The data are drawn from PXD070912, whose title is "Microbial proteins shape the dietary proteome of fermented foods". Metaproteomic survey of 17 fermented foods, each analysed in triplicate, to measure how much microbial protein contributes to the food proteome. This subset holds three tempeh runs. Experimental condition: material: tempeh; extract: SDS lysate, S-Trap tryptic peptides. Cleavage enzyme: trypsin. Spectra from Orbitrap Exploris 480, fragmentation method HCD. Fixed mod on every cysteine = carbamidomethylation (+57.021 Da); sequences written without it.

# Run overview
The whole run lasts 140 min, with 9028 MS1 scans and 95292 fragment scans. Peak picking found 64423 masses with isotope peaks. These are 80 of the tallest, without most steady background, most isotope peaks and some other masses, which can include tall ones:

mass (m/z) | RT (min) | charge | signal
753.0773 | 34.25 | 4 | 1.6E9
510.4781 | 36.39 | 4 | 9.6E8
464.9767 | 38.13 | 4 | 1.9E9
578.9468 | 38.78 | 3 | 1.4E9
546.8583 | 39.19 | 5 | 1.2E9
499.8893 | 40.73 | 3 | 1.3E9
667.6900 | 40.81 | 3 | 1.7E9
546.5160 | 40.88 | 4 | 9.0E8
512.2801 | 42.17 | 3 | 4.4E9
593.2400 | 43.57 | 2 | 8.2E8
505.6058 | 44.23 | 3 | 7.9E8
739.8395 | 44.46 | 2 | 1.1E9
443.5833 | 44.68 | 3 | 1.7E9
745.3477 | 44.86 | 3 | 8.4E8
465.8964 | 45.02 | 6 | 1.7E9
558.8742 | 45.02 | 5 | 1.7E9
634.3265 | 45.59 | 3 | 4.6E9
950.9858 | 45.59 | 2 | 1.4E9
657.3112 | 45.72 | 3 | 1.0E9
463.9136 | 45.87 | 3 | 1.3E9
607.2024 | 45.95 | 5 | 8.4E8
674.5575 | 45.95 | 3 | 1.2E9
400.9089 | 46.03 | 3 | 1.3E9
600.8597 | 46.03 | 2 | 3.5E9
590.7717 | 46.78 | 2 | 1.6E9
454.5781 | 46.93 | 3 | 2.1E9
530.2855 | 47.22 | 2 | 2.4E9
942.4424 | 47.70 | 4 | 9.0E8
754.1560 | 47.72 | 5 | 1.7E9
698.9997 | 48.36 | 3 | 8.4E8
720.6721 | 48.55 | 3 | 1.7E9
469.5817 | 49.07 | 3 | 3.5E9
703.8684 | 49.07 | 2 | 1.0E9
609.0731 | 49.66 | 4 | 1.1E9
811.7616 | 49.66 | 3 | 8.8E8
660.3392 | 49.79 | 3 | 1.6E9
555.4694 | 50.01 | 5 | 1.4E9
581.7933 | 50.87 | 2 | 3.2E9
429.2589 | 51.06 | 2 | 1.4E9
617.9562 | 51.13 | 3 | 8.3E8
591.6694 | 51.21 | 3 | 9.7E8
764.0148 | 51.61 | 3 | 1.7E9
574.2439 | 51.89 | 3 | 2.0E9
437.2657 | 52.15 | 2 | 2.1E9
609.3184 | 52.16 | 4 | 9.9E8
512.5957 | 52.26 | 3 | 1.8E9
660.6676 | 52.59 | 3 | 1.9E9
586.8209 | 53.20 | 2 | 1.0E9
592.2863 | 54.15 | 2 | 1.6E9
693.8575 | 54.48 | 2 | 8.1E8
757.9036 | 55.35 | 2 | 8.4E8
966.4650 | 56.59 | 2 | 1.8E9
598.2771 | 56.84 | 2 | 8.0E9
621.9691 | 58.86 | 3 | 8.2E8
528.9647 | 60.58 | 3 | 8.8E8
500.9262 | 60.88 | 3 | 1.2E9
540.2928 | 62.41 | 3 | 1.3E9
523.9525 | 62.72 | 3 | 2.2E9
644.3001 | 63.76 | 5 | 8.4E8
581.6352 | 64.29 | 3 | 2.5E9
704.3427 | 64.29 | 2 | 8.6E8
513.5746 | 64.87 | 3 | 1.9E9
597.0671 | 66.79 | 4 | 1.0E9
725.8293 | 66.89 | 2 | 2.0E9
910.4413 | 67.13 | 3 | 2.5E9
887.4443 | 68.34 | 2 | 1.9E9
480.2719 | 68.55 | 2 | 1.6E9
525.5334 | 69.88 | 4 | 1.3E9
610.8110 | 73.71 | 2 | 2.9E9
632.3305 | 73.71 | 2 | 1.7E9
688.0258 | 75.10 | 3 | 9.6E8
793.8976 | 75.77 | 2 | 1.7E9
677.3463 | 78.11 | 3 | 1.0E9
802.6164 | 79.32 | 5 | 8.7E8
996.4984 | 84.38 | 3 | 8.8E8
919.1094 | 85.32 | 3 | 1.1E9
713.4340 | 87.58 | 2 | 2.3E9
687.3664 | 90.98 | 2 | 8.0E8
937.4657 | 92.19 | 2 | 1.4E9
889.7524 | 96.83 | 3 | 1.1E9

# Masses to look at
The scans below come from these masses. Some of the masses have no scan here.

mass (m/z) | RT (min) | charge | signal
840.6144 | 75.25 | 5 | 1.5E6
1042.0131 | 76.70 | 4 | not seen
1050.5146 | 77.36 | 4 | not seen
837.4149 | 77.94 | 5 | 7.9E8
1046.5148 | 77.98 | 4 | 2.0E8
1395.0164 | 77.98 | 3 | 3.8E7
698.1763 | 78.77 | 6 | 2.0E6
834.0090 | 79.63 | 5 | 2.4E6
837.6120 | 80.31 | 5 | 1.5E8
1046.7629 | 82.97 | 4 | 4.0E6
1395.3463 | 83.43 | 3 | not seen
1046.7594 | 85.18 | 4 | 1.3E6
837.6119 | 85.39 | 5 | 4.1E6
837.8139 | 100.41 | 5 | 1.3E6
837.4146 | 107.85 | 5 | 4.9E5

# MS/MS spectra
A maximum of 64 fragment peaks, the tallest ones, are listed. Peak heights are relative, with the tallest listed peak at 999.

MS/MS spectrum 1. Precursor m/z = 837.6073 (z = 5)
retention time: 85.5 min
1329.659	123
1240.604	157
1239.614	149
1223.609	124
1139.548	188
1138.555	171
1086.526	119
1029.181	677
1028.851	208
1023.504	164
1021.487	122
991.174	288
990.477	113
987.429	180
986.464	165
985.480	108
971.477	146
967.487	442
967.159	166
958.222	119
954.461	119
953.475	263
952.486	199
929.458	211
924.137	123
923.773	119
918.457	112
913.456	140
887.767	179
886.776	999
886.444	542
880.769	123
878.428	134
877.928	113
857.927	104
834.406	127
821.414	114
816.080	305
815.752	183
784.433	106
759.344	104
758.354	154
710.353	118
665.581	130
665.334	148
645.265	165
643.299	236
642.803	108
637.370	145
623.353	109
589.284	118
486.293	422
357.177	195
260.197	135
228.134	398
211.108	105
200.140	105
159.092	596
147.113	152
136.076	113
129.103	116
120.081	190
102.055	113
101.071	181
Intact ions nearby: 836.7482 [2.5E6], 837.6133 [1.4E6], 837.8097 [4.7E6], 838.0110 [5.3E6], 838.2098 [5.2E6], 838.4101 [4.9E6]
Top hit: LNECQLNNLNALEPDHRVESEGGLIQTWN(deam)SQHPELK - long shot; or LNECQLNNLNALEPDHRVESEGGLIQTWNSQ(deam)HPELK - long shot; or LNECQLNNLNALEPDHRVESEGGLIQ(deam)TWNSQHPELK - long shot; or LNECQLNN(deam)LNALEPDHRVESEGGLIQTWNSQHPELK - long shot
The doubt is over which residue is modified.
Explained peaks (top candidate): y1 at 147.11; y2 at 260.20; y4 at 486.29; y5 at 623.35; y8 at 953.48; y9 at 1139.55; y10 at 1240.60; y21++ at 1223.61; y21+++ at 816.08; y23++ at 1329.66; y23+++ at 886.78; y25+++ at 967.49; y26+++ at 991.17; y27+++ at 1029.18; b2 at 228.13; b3 at 357.18; b5 at 645.27; b6 at 758.35; y1-H2O at 129.10; y7-NH3 at 821.41; y17-NH3++ at 954.46; b2-NH3 at 211.11; a2 at 200.14; immonium Q at 101.07; immonium E at 102.06; immonium W at 159.09

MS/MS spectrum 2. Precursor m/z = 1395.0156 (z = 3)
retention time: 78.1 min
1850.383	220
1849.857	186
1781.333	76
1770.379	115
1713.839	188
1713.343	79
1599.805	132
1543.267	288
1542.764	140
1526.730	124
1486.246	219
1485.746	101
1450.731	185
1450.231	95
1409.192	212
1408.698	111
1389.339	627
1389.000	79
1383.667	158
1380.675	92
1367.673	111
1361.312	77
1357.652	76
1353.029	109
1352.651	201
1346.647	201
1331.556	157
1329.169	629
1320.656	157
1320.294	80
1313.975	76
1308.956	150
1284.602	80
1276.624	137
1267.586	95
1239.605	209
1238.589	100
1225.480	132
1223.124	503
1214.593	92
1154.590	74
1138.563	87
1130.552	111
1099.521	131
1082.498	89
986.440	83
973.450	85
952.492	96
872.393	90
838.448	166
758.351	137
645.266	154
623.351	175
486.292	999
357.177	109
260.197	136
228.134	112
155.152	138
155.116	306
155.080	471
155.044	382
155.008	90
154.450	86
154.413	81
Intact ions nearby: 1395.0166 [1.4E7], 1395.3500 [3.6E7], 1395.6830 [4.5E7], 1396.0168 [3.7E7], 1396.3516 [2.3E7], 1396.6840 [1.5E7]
Top hit: LNECQLNNLNALEPDHRVESEGGLIQTWNSQHPELK - near certain
Explained peaks: y2 at 260.20; y4 at 486.29; y5 at 623.35; y7 at 838.45; y8 at 952.49; y9 at 1138.56; y10 at 1239.61; y11 at 1367.67; y20++ at 1154.59; y21++ at 1223.12; y23++ at 1329.17; y25++ at 1450.23; y26++ at 1485.75; y27++ at 1542.76; y30++ at 1713.34; b2 at 228.13; b3 at 357.18; b5 at 645.27; b6 at 758.35; b7 at 872.39; b8 at 986.44; b9 at 1099.52; b11 at 1284.60; b13 at 1526.73; b19++ at 1130.55; b21++ at 1238.59; b25++ at 1408.70; y21-NH3++ at 1214.59; y23-NH3++ at 1320.66; b9-NH3 at 1082.50; b11-NH3 at 1267.59; b12-NH3 at 1380.68; p-H2O+++ at 1389.00; p-NH3+++ at 1389.34; b25++ M+1 at 1409.19; y25++ M+1 at 1450.73; y26++ M+1 at 1486.25; y27++ M+1 at 1543.27; y30++ M+1 at 1713.84

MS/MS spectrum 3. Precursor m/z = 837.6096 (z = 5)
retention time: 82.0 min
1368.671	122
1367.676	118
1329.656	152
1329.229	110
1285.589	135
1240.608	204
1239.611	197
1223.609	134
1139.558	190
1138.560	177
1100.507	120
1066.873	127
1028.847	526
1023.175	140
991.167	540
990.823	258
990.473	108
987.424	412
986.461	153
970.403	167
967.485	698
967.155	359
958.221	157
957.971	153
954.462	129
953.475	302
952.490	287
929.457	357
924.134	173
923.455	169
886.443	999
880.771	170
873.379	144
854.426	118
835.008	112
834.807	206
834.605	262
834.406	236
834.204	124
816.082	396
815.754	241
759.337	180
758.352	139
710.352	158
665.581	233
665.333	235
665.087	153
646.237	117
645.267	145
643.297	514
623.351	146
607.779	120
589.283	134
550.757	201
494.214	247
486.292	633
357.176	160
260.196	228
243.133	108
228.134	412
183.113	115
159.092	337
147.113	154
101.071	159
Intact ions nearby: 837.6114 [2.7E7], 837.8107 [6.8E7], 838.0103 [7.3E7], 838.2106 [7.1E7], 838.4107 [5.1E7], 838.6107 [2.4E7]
Against scan 2, the neutral mass is about 0.99 Da heavier. Recurring here: scan 2's b6, y2, y4, y5, y8, y9, y10 and y11. Moved by the same mass: that scan's b7 to 873.38, b8 to 987.42, b9 to 1100.51, b11 to 1285.59.
Top hit: LNECQLN(deam)NLNALEPDHRVESEGGLIQTWNSQHPELK - likely; or LNECQLNN(deam)LNALEPDHRVESEGGLIQTWNSQHPELK - long shot
The doubt is over which residue is modified.
Explained peaks (top candidate): y1 at 147.11; y2 at 260.20; y4 at 486.29; y5 at 623.35; y8 at 952.49; y9 at 1138.56; y10 at 1239.61; y11 at 1367.68; y21+++ at 815.75; y23+++ at 886.44; y24+++ at 929.46; y25+++ at 967.16; y26+++ at 990.82; y27+++ at 1028.85; b2 at 228.13; b3 at 357.18; b5 at 645.27; b6 at 758.35; b7 at 873.38; b8 at 987.42; b9 at 1100.51; b11 at 1285.59; y17-H2O++ at 953.48; b8-NH3 at 970.40; p-NH3^5 at 834.20; internal LE at 243.13; immonium Q at 101.07; immonium W at 159.09; y21+++ M+1 at 816.08; p-NH3^5 M+1 at 834.41; p-NH3^5 M+2 at 834.61; p-NH3^5 M+3 at 834.81; y25+++ M+1 at 967.49; y26+++ M+1 at 991.17; y9 M+1 at 1139.56; y10 M+1 at 1240.61; y11 M+1 at 1368.67

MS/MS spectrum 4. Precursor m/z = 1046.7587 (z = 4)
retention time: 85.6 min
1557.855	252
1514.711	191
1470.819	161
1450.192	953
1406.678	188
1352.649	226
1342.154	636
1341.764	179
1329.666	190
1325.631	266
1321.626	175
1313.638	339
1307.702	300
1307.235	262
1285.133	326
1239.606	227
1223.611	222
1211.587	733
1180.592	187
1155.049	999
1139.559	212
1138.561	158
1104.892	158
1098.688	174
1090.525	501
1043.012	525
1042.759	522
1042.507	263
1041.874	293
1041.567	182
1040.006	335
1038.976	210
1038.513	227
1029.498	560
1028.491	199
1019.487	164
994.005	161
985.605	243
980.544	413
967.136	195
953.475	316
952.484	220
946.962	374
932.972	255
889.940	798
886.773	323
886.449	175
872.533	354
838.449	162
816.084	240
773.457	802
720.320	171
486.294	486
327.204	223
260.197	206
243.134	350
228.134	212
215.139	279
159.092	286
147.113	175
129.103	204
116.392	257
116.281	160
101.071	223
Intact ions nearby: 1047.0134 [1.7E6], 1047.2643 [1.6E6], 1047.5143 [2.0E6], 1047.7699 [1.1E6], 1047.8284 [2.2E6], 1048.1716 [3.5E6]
Top hit: LNECQLNNLNALEPDHRVESEGGLIQ(deam)TWNSQHPELK - long shot; or LNECQLN(deam)NLNALEPDHRVESEGGLIQTWNSQHPELK - long shot; or LNECQLNNLN(deam)ALEPDHRVESEGGLIQTWNSQHPELK - long shot; or LNECQLNN(deam)LNALEPDHRVESEGGLIQTWNSQHPELK - long shot
The doubt is over which residue is modified.
Explained peaks (top candidate): y1 at 147.11; y2 at 260.20; y4 at 486.29; y7 at 838.45; y8 at 952.48; y9 at 1138.56; y10 at 1239.61; y21++ at 1223.61; y21+++ at 816.08; y23++ at 1329.67; y23+++ at 886.77; y29+++ at 1104.89; y31+++ at 1180.59; b2 at 228.13; y1-H2O at 129.10; b27-H2O++ at 1514.71; p-NH3++++ at 1042.51; immonium Q at 101.07; immonium W at 159.09; p-NH3++++ M+1 at 1042.76; p-NH3++++ M+2 at 1043.01; y9 M+1 at 1139.56

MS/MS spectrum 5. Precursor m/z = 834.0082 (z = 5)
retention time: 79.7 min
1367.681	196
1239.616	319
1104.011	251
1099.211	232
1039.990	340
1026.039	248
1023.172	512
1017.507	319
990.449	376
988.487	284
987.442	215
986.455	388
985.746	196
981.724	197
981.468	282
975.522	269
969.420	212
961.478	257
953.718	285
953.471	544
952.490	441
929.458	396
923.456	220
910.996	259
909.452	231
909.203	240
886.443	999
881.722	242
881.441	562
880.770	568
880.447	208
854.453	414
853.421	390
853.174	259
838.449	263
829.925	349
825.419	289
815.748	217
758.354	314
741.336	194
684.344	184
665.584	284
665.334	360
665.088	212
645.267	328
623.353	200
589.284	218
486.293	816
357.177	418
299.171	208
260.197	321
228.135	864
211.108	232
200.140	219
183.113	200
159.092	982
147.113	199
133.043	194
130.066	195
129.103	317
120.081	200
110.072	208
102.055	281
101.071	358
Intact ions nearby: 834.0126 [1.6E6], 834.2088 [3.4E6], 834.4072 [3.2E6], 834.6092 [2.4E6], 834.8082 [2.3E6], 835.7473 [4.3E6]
Top hit: LNECQLNNLN(-nh3)ALEPDHRVESEGGLIQTWNSQHPELK - long shot; or LNECQLN(-nh3)NLNALEPDHRVESEGGLIQTWNSQHPELK - long shot; or LNECQLNN(-nh3)LNALEPDHRVESEGGLIQTWNSQHPELK - long shot
The doubt is over which residue is modified.
Explained peaks (top candidate): y1 at 147.11; y2 at 260.20; y4 at 486.29; y5 at 623.35; y7 at 838.45; y8 at 952.49; y10 at 1239.62; y11 at 1367.68; y11++ at 684.34; y15++ at 854.45; y21+++ at 815.75; y23+++ at 886.44; y24+++ at 929.46; y27+++ at 1023.17; b2 at 228.14; b3 at 357.18; b5 at 645.27; b6 at 758.35; y1-H2O at 129.10; y17-H2O++ at 953.47; b2-NH3 at 211.11; b6-NH3 at 741.34; b8-NH3 at 969.42; a2 at 200.14; immonium Q at 101.07; immonium E at 102.06; immonium H at 110.07; immonium C(cam) at 133.04; immonium W at 159.09

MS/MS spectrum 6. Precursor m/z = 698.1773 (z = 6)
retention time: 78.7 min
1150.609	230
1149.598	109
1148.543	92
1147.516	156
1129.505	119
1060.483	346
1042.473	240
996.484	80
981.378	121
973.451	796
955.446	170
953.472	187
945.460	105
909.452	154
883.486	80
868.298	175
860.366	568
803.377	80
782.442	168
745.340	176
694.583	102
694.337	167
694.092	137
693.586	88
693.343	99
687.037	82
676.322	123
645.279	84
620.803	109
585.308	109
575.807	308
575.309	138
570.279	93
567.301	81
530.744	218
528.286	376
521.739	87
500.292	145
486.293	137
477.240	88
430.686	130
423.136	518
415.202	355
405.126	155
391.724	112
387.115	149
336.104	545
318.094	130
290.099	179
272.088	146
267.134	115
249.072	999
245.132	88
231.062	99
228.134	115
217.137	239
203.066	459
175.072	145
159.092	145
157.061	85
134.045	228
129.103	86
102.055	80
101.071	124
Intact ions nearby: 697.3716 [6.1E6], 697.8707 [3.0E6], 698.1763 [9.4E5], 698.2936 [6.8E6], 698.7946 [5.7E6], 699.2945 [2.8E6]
Top hit: LNECQLNNLNALEPDHRVESEGGLIQTWN(deam)SQHPELK - long shot; or LNECQLNNLNALEPDHRVESEGGLIQTWNSQ(deam)HPELK - long shot
The doubt is over which residue is modified.
Explained peaks (top candidate): y4 at 486.29; y8 at 953.47; y8++ at 477.24; y9++ at 570.28; y10++ at 620.80; b2 at 228.13; y1-H2O at 129.10; y11-NH3++ at 676.32; immonium Q at 101.07; immonium E at 102.06; immonium W at 159.09

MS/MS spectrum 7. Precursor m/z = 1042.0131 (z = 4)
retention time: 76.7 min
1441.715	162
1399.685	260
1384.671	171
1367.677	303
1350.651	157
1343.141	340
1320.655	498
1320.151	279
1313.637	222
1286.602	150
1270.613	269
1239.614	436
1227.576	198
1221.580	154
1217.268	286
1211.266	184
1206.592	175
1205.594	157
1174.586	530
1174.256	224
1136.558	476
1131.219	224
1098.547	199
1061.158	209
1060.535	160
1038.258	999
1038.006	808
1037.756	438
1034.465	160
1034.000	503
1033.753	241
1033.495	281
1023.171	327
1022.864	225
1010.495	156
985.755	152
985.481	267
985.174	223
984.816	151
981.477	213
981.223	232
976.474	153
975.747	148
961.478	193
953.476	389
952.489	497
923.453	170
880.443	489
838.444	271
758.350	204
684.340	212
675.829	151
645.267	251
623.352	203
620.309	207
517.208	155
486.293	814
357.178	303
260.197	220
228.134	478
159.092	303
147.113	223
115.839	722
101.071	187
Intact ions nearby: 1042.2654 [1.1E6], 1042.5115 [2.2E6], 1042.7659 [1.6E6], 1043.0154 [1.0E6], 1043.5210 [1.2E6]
Against scan 2, this peptide measures about 18.00 Da lighter. Shared peaks include scan 2's b6, y2, y4, y5, y7, y8, y10 and y11. Moved by the same mass, divided by the ion's charge: that scan's b25++ to 1399.69, y23++ to 1320.15.
Top hit: LNECQLNNLNALEPDHRVES(-h2o)EGGLIQTWNSQHPELK - toss-up; or LNECQLNNLNALEPDHRVESE(-h2o)GGLIQTWNSQHPELK - long shot
The doubt is over which residue is modified.
Explained peaks (top candidate): y1 at 147.11; y2 at 260.20; y4 at 486.29; y5 at 623.35; y7 at 838.44; y8 at 952.49; y10 at 1239.61; y10++ at 620.31; y11 at 1367.68; y11++ at 684.34; y17++ at 953.48; y23++ at 1320.15; y23+++ at 880.44; y24++ at 1384.67; y24+++ at 923.45; y26+++ at 984.82; y28+++ at 1060.54; y29+++ at 1098.55; y30+++ at 1136.56; y31+++ at 1174.26; b2 at 228.13; b3 at 357.18; b4 at 517.21; b5 at 645.27; b6 at 758.35; b23++ at 1286.60; b24++ at 1343.14; b25++ at 1399.69; y11-NH3 at 1350.65; y11-NH3++ at 675.83; y21-NH3++ at 1205.59; p-NH3++++ at 1037.76; immonium Q at 101.07; immonium W at 159.09; p-NH3++++ M+1 at 1038.01; p-NH3++++ M+2 at 1038.26; y31+++ M+1 at 1174.59; y23++ M+1 at 1320.66

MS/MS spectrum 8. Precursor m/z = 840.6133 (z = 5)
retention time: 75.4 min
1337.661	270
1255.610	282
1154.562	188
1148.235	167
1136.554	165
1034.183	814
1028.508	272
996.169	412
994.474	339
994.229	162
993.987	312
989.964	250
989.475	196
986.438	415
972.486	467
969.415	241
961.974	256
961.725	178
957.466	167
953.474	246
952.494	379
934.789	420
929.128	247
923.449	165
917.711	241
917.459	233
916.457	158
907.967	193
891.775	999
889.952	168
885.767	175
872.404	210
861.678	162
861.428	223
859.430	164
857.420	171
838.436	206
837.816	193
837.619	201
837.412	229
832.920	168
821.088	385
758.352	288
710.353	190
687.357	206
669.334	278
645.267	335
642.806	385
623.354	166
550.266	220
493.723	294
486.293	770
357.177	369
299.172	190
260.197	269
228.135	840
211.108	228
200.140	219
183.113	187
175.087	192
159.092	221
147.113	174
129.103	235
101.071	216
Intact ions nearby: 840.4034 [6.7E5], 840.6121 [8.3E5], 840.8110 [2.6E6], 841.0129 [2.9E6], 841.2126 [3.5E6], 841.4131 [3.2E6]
Relative to scan 2, this peptide measures about 16.01 Da heavier. The peaks in common include that scan's b6, b7, b8, y2, y4, y5, y7 and y8. Shifted by that mass: scan 2's y9 to 1154.56, y10 to 1255.61.
Top hit: LNECQLNNLNALEPDHRVESEGGLIQTW(ox)NSQHPELK - very likely
Explained peaks: y1 at 147.11; y2 at 260.20; y4 at 486.29; y5 at 623.35; y7 at 838.44; y8 at 952.49; y9 at 1154.56; y10 at 1255.61; y21+++ at 821.09; y22+++ at 859.43; y23+++ at 891.78; y24+++ at 934.79; y25+++ at 972.49; y26+++ at 996.17; y27+++ at 1034.18; b2 at 228.14; b3 at 357.18; b5 at 645.27; b6 at 758.35; b7 at 872.40; b8 at 986.44; y1-H2O at 129.10; y9-H2O at 1136.55; y17-NH3++ at 961.97; b2-NH3 at 211.11; b8-NH3 at 969.42; a2 at 200.14; internal LNA at 299.17; immonium Q at 101.07; immonium W at 159.09

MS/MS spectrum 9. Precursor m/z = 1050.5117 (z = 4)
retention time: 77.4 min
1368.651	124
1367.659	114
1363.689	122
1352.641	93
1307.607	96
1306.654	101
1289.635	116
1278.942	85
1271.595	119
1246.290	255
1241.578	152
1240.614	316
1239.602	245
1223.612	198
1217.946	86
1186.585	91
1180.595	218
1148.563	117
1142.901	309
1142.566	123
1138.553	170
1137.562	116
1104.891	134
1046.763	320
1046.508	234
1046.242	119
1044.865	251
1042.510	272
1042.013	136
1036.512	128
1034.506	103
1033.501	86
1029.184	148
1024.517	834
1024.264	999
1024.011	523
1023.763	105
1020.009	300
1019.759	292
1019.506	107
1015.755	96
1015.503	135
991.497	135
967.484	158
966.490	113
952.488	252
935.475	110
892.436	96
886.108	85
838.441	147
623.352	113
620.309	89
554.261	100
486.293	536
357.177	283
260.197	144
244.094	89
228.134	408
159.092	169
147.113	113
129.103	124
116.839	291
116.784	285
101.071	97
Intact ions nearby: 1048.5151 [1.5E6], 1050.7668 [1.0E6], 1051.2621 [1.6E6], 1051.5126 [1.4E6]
Top hit: LNECQLNNLNALEP(ox)DHRVESEGGLIQTWNSQHPELK - long shot; or LNECQLNNLNALEPDH(ox)RVESEGGLIQTWNSQHPELK - long shot
The doubt is over which residue is modified.
Explained peaks (top candidate): y1 at 147.11; y2 at 260.20; y4 at 486.29; y5 at 623.35; y7 at 838.44; y8 at 952.49; y9 at 1138.55; y10 at 1239.60; y10++ at 620.31; y11 at 1367.66; b2 at 228.13; b3 at 357.18; y1-H2O at 129.10; internal EGG at 244.09; immonium Q at 101.07; immonium W at 159.09; y10 M+1 at 1240.61

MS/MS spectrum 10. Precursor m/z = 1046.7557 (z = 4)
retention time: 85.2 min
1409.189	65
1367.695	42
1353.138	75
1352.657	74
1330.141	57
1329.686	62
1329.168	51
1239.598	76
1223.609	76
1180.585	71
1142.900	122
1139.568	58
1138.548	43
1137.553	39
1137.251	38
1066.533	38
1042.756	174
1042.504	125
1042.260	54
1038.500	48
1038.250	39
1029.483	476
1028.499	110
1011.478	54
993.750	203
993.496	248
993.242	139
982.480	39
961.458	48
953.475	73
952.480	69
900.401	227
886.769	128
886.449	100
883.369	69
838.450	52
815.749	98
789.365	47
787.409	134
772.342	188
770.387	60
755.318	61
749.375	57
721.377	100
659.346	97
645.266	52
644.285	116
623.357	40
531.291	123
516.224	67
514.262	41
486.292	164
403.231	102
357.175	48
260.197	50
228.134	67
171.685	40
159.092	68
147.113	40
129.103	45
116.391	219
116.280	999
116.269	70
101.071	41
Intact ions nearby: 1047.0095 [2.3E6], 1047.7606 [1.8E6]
Top hit: LNECQLNNLN(deam)ALEPDHRVESEGGLIQTWNSQHPELK - long shot; or LNECQLN(deam)NLNALEPDHRVESEGGLIQTWNSQHPELK - long shot; or LNECQLNN(deam)LNALEPDHRVESEGGLIQTWNSQHPELK - long shot
The doubt is over which residue is modified.
Explained peaks (top candidate): y1 at 147.11; y2 at 260.20; y4 at 486.29; y5 at 623.36; y7 at 838.45; y8 at 952.48; y9 at 1138.55; y10 at 1239.60; y11 at 1367.70; y21+++ at 815.75; y23++ at 1329.17; y23+++ at 886.45; y30+++ at 1142.90; y31+++ at 1180.59; b2 at 228.13; b3 at 357.18; b5 at 645.27; b18++ at 1066.53; b24++ at 1352.66; b25++ at 1409.19; b26+++ at 982.48; y1-H2O at 129.10; y17-H2O++ at 953.48; p-H2O++++ at 1042.26; p-NH3++++ at 1042.50; internal CQLN at 516.22; immonium Q at 101.07; immonium W at 159.09; p-NH3++++ M+1 at 1042.76

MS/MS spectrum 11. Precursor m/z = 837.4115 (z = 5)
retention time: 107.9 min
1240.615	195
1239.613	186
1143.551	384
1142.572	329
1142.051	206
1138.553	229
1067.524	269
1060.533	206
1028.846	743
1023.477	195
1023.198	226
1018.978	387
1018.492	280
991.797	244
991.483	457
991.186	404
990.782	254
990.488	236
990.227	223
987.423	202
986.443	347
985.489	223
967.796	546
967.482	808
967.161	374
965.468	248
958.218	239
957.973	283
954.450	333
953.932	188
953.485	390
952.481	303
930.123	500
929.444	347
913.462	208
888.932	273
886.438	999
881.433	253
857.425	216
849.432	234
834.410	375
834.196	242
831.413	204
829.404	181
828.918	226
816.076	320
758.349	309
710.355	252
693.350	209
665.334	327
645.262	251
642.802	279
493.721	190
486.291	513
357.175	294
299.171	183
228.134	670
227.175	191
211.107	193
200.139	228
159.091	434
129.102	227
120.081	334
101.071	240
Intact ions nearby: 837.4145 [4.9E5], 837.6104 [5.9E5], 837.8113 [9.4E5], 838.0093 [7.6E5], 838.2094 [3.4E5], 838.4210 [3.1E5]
The same neutral mass as scan 2, at another charge, but 30 min later. The peaks in common include scan 2's b3, b5, b6, b8, y4, y8, y9 and y10.
Top hit: LNECQLNNLNALEPDHRVESEGGLIQTWNSQHPELK - very likely
Explained peaks: y4 at 486.29; y8 at 952.48; y9 at 1138.55; y10 at 1239.61; y23+++ at 886.44; y24+++ at 929.44; y25+++ at 967.16; y27+++ at 1028.85; y30+++ at 1142.57; b2 at 228.13; b3 at 357.18; b5 at 645.26; b6 at 758.35; b8 at 986.44; y1-H2O at 129.10; y17-H2O++ at 953.49; y18-NH3++ at 1018.49; y19-H2O++ at 1067.52; b2-NH3 at 211.11; a2 at 200.14; internal LNA at 299.17; immonium Q at 101.07; immonium W at 159.09; y10 M+1 at 1240.62

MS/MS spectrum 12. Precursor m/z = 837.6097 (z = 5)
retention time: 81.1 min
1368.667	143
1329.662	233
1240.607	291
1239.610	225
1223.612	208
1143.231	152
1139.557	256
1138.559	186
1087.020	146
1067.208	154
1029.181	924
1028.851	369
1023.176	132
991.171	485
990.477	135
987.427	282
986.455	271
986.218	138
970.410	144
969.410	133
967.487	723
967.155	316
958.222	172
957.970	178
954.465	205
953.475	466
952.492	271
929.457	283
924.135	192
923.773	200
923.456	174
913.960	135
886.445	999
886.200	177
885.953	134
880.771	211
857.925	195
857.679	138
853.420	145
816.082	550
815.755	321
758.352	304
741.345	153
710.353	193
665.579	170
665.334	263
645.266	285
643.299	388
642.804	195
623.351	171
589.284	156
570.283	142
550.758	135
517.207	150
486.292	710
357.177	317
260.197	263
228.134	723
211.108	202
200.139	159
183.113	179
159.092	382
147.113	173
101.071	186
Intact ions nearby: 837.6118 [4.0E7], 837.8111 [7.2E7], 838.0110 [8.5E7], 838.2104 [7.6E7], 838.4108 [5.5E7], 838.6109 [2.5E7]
Top hit: LNECQLNNLNALEPDHRVESEGGLIQTWN(deam)SQHPELK - toss-up; or LNECQLNNLNALEPDHRVESEGGLIQTWNSQ(deam)HPELK - long shot; or LNECQLNNLNALEPDHRVESEGGLIQ(deam)TWNSQHPELK - long shot
The doubt is over which residue is modified.
Explained peaks (top candidate): y1 at 147.11; y2 at 260.20; y4 at 486.29; y5 at 623.35; y8 at 953.48; y9 at 1139.56; y9++ at 570.28; y10 at 1240.61; y11 at 1368.67; y21++ at 1223.61; y21+++ at 816.08; y23++ at 1329.66; y25+++ at 967.49; y26+++ at 991.17; y27+++ at 1029.18; b2 at 228.13; b3 at 357.18; b4 at 517.21; b5 at 645.27; b6 at 758.35; b8 at 986.46; y17-NH3++ at 954.47; b2-NH3 at 211.11; b8-NH3 at 969.41; a2 at 200.14; immonium Q at 101.07; immonium W at 159.09; b8-NH3 M+1 at 970.41

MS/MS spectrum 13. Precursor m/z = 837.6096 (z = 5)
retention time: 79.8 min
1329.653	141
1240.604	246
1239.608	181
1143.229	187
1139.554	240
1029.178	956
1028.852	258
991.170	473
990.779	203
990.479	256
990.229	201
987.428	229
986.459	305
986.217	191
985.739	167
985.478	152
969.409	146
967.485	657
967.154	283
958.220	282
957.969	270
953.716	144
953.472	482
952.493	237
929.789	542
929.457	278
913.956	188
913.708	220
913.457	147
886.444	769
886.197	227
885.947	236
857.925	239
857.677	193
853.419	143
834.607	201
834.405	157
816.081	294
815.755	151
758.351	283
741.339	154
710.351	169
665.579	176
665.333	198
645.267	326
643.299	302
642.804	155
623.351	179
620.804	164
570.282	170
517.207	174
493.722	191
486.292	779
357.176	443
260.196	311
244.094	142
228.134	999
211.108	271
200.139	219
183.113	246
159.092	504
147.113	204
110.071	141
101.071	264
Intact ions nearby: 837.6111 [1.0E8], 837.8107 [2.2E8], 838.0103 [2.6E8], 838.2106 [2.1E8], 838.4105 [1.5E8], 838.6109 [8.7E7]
Against scan 2, this peptide measures about 0.99 Da heavier. Shared peaks include scan 2's b2, b3, b5, b6, y2, y4 and y5. Moved by the same mass, divided by the ion's charge: that scan's y8 to 953.47, y9 to 1139.55, y10 to 1240.60, y23++ to 1329.65.
Top hit: LNECQLNNLNALEPDHRVESEGGLIQTWN(deam)SQHPELK - toss-up; or LNECQLNNLNALEPDHRVESEGGLIQTWNSQ(deam)HPELK - toss-up
The doubt is over which residue is modified.
Explained peaks (top candidate): y1 at 147.11; y2 at 260.20; y4 at 486.29; y5 at 623.35; y8 at 953.47; y9 at 1139.55; y9++ at 570.28; y10 at 1240.60; y10++ at 620.80; y21+++ at 816.08; y23++ at 1329.65; y24+++ at 929.79; y25+++ at 967.49; y26+++ at 991.17; y27+++ at 1029.18; b2 at 228.13; b3 at 357.18; b4 at 517.21; b5 at 645.27; b6 at 758.35; b2-NH3 at 211.11; b8-NH3 at 969.41; a2 at 200.14; internal NE at 244.09; immonium Q at 101.07; immonium H at 110.07; immonium W at 159.09

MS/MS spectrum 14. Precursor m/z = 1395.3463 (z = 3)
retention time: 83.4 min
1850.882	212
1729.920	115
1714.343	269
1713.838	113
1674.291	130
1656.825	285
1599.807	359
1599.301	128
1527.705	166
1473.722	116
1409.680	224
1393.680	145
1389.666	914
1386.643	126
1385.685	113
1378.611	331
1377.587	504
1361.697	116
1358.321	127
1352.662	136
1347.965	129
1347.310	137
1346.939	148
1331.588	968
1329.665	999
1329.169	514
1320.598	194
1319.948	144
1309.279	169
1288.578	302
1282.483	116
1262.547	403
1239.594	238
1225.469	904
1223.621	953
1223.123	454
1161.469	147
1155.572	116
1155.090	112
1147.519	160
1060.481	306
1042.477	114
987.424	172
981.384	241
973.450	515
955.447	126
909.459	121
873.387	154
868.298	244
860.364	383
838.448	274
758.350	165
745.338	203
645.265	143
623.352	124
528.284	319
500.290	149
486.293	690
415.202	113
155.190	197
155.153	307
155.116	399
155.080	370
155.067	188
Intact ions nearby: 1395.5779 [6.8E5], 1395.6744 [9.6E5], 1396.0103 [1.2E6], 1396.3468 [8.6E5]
Against scan 2, this peptide measures about 0.99 Da heavier. Shared peaks include scan 2's b5, b6, y4, y5, y7, y10, y21++ and y23++. Shifted by that mass, divided by the ion's charge: scan 2's b8 to 987.42, b13 to 1527.71, y30++ to 1713.84.
Top hit: LNECQLNN(deam)LNALEPDHRVESEGGLIQTWNSQHPELK - likely; or LNECQLN(deam)NLNALEPDHRVESEGGLIQTWNSQHPELK - long shot
The doubt is over which residue is modified.
Explained peaks (top candidate): y4 at 486.29; y5 at 623.35; y7 at 838.45; y10 at 1239.59; y21++ at 1223.12; y23++ at 1329.17; y24++ at 1393.68; y28++ at 1599.30; y29++ at 1656.83; y30++ at 1713.84; b5 at 645.27; b6 at 758.35; b8 at 987.42; b13 at 1527.71; b24++ at 1352.66; p-NH3+++ at 1389.67; y21++ M+1 at 1223.62; y23++ M+1 at 1329.67; y28++ M+1 at 1599.81; y30++ M+1 at 1714.34

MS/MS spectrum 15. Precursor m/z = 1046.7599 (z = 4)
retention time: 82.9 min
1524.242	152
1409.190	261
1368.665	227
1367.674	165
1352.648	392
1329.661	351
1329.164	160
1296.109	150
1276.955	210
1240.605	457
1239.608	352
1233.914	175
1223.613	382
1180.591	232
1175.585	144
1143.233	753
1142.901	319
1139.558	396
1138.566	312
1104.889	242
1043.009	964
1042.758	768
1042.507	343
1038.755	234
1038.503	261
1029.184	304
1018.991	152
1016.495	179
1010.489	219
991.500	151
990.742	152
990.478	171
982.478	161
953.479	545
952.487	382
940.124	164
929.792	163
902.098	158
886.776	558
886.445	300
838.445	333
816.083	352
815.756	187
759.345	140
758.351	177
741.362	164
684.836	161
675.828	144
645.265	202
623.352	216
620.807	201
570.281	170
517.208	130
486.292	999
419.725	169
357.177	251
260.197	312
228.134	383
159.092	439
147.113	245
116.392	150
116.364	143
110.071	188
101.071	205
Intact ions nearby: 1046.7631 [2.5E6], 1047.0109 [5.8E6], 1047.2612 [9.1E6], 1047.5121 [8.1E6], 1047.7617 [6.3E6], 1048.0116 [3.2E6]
Against scan 2, the neutral mass is about 0.99 Da heavier. Recurring here: scan 2's b2, b3, b5, b6, y2, y4, y5 and y7. Shifted by that mass, divided by the ion's charge: scan 2's y8 to 953.48, y9 to 1139.56, y10 to 1240.61, y11 to 1368.67, y21++ to 1223.61.
Top hit: LNECQLNNLNALEPDHRVESEGGLIQTWN(deam)SQHPELK - toss-up; or LNECQLNNLN(deam)ALEPDHRVESEGGLIQTWNSQHPELK - long shot; or LNECQLNN(deam)LNALEPDHRVESEGGLIQTWNSQHPELK - long shot; or LNECQLNNLNALEPDHRVESEGGLIQ(deam)TWNSQHPELK - long shot
The doubt is over which residue is modified.
Explained peaks (top candidate): y1 at 147.11; y2 at 260.20; y4 at 486.29; y5 at 623.35; y7 at 838.45; y7++ at 419.73; y8 at 953.48; y9 at 1139.56; y9++ at 570.28; y10 at 1240.61; y10++ at 620.81; y11 at 1368.67; y11++ at 684.84; y12++ at 741.36; y21++ at 1223.61; y21+++ at 816.08; y23++ at 1329.66; y23+++ at 886.78; y24+++ at 929.79; y27+++ at 1029.18; y29+++ at 1104.89; y30+++ at 1142.90; y31+++ at 1180.59; b2 at 228.13; b3 at 357.18; b4 at 517.21; b5 at 645.27; b6 at 758.35; b17++ at 1016.50; y11-H2O++ at 675.83; y18-NH3++ at 1018.99; p-NH3++++ at 1042.51; immonium Q at 101.07; immonium H at 110.07; immonium W at 159.09; p-NH3++++ M+1 at 1042.76; p-NH3++++ M+2 at 1043.01; y30+++ M+1 at 1143.23

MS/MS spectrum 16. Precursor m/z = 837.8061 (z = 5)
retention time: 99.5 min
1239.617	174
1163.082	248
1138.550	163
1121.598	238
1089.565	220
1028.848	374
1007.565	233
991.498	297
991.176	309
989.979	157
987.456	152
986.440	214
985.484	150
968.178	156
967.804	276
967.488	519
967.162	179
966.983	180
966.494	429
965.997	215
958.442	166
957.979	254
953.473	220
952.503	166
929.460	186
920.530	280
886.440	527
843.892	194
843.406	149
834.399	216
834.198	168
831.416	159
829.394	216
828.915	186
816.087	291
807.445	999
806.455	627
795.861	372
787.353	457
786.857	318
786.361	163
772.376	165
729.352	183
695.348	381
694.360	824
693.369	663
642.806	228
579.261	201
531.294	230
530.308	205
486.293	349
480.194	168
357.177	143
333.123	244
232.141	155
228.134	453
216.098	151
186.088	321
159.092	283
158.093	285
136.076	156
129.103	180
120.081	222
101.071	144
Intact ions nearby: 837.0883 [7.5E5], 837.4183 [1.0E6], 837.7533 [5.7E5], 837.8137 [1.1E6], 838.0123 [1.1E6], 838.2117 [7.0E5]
Top hit: LNECQLNNLNALEPDHRVESEGGLIQ(deam)TWNSQHPELK selected as M+1 - long shot; or LNECQLNNLN(deam)ALEPDHRVESEGGLIQTWNSQHPELK selected as M+1 - long shot; or LNECQLNNLN(deam)ALEPDHRVESEGGLIQ(deam)TWNSQHPELK - long shot
A deamidated peptide is hard to tell from a heavier isotope of the unmodified one.
Explained peaks (top candidate): y4 at 486.29; y8 at 952.50; y9 at 1138.55; y10 at 1239.62; y21+++ at 816.09; y25+++ at 967.49; y26+++ at 991.18; b2 at 228.13; b3 at 357.18; b8 at 986.44; y1-H2O at 129.10; a8 at 958.44; p-NH3^5 at 834.20; immonium Q at 101.07; immonium W at 159.09; p-NH3^5 M+1 at 834.40

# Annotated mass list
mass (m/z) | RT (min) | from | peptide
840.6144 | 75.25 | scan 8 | LNECQLNNLNALEPDHRVESEGGLIQTW(ox)NSQHPELK
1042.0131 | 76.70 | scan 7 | LNECQLNNLNALEPDHRVES(-h2o)EGGLIQTWNSQHPELK (site uncertain)
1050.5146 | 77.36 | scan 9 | LNECQLNNLNALEP(ox)DHRVESEGGLIQTWNSQHPELK (only a guess)
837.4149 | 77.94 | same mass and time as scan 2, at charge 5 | LNECQLNNLNALEPDHRVESEGGLIQTWNSQHPELK
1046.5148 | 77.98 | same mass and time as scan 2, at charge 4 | LNECQLNNLNALEPDHRVESEGGLIQTWNSQHPELK
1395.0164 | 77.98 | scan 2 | LNECQLNNLNALEPDHRVESEGGLIQTWNSQHPELK
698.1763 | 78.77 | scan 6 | LNECQLNNLNALEPDHRVESEGGLIQTWN(deam)SQHPELK (only a guess)
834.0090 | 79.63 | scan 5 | LNECQLNNLN(-nh3)ALEPDHRVESEGGLIQTWNSQHPELK (only a guess)
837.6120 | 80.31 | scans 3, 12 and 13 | LNECQLN(deam)NLNALEPDHRVESEGGLIQTWNSQHPELK (site uncertain)
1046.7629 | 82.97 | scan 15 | LNECQLNNLNALEPDHRVESEGGLIQTWN(deam)SQHPELK (uncertain)
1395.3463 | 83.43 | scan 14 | LNECQLNN(deam)LNALEPDHRVESEGGLIQTWNSQHPELK (site uncertain)
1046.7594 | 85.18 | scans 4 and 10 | LNECQLNNLN(deam)ALEPDHRVESEGGLIQTWNSQHPELK (only a guess)
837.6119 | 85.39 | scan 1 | LNECQLNNLNALEPDHRVESEGGLIQTWN(deam)SQHPELK (only a guess)
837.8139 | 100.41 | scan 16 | LNECQLNNLNALEPDHRVESEGGLIQ(deam)TWNSQHPELK selected as M+1 (only a guess)
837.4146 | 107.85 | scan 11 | LNECQLNNLNALEPDHRVESEGGLIQTWNSQHPELK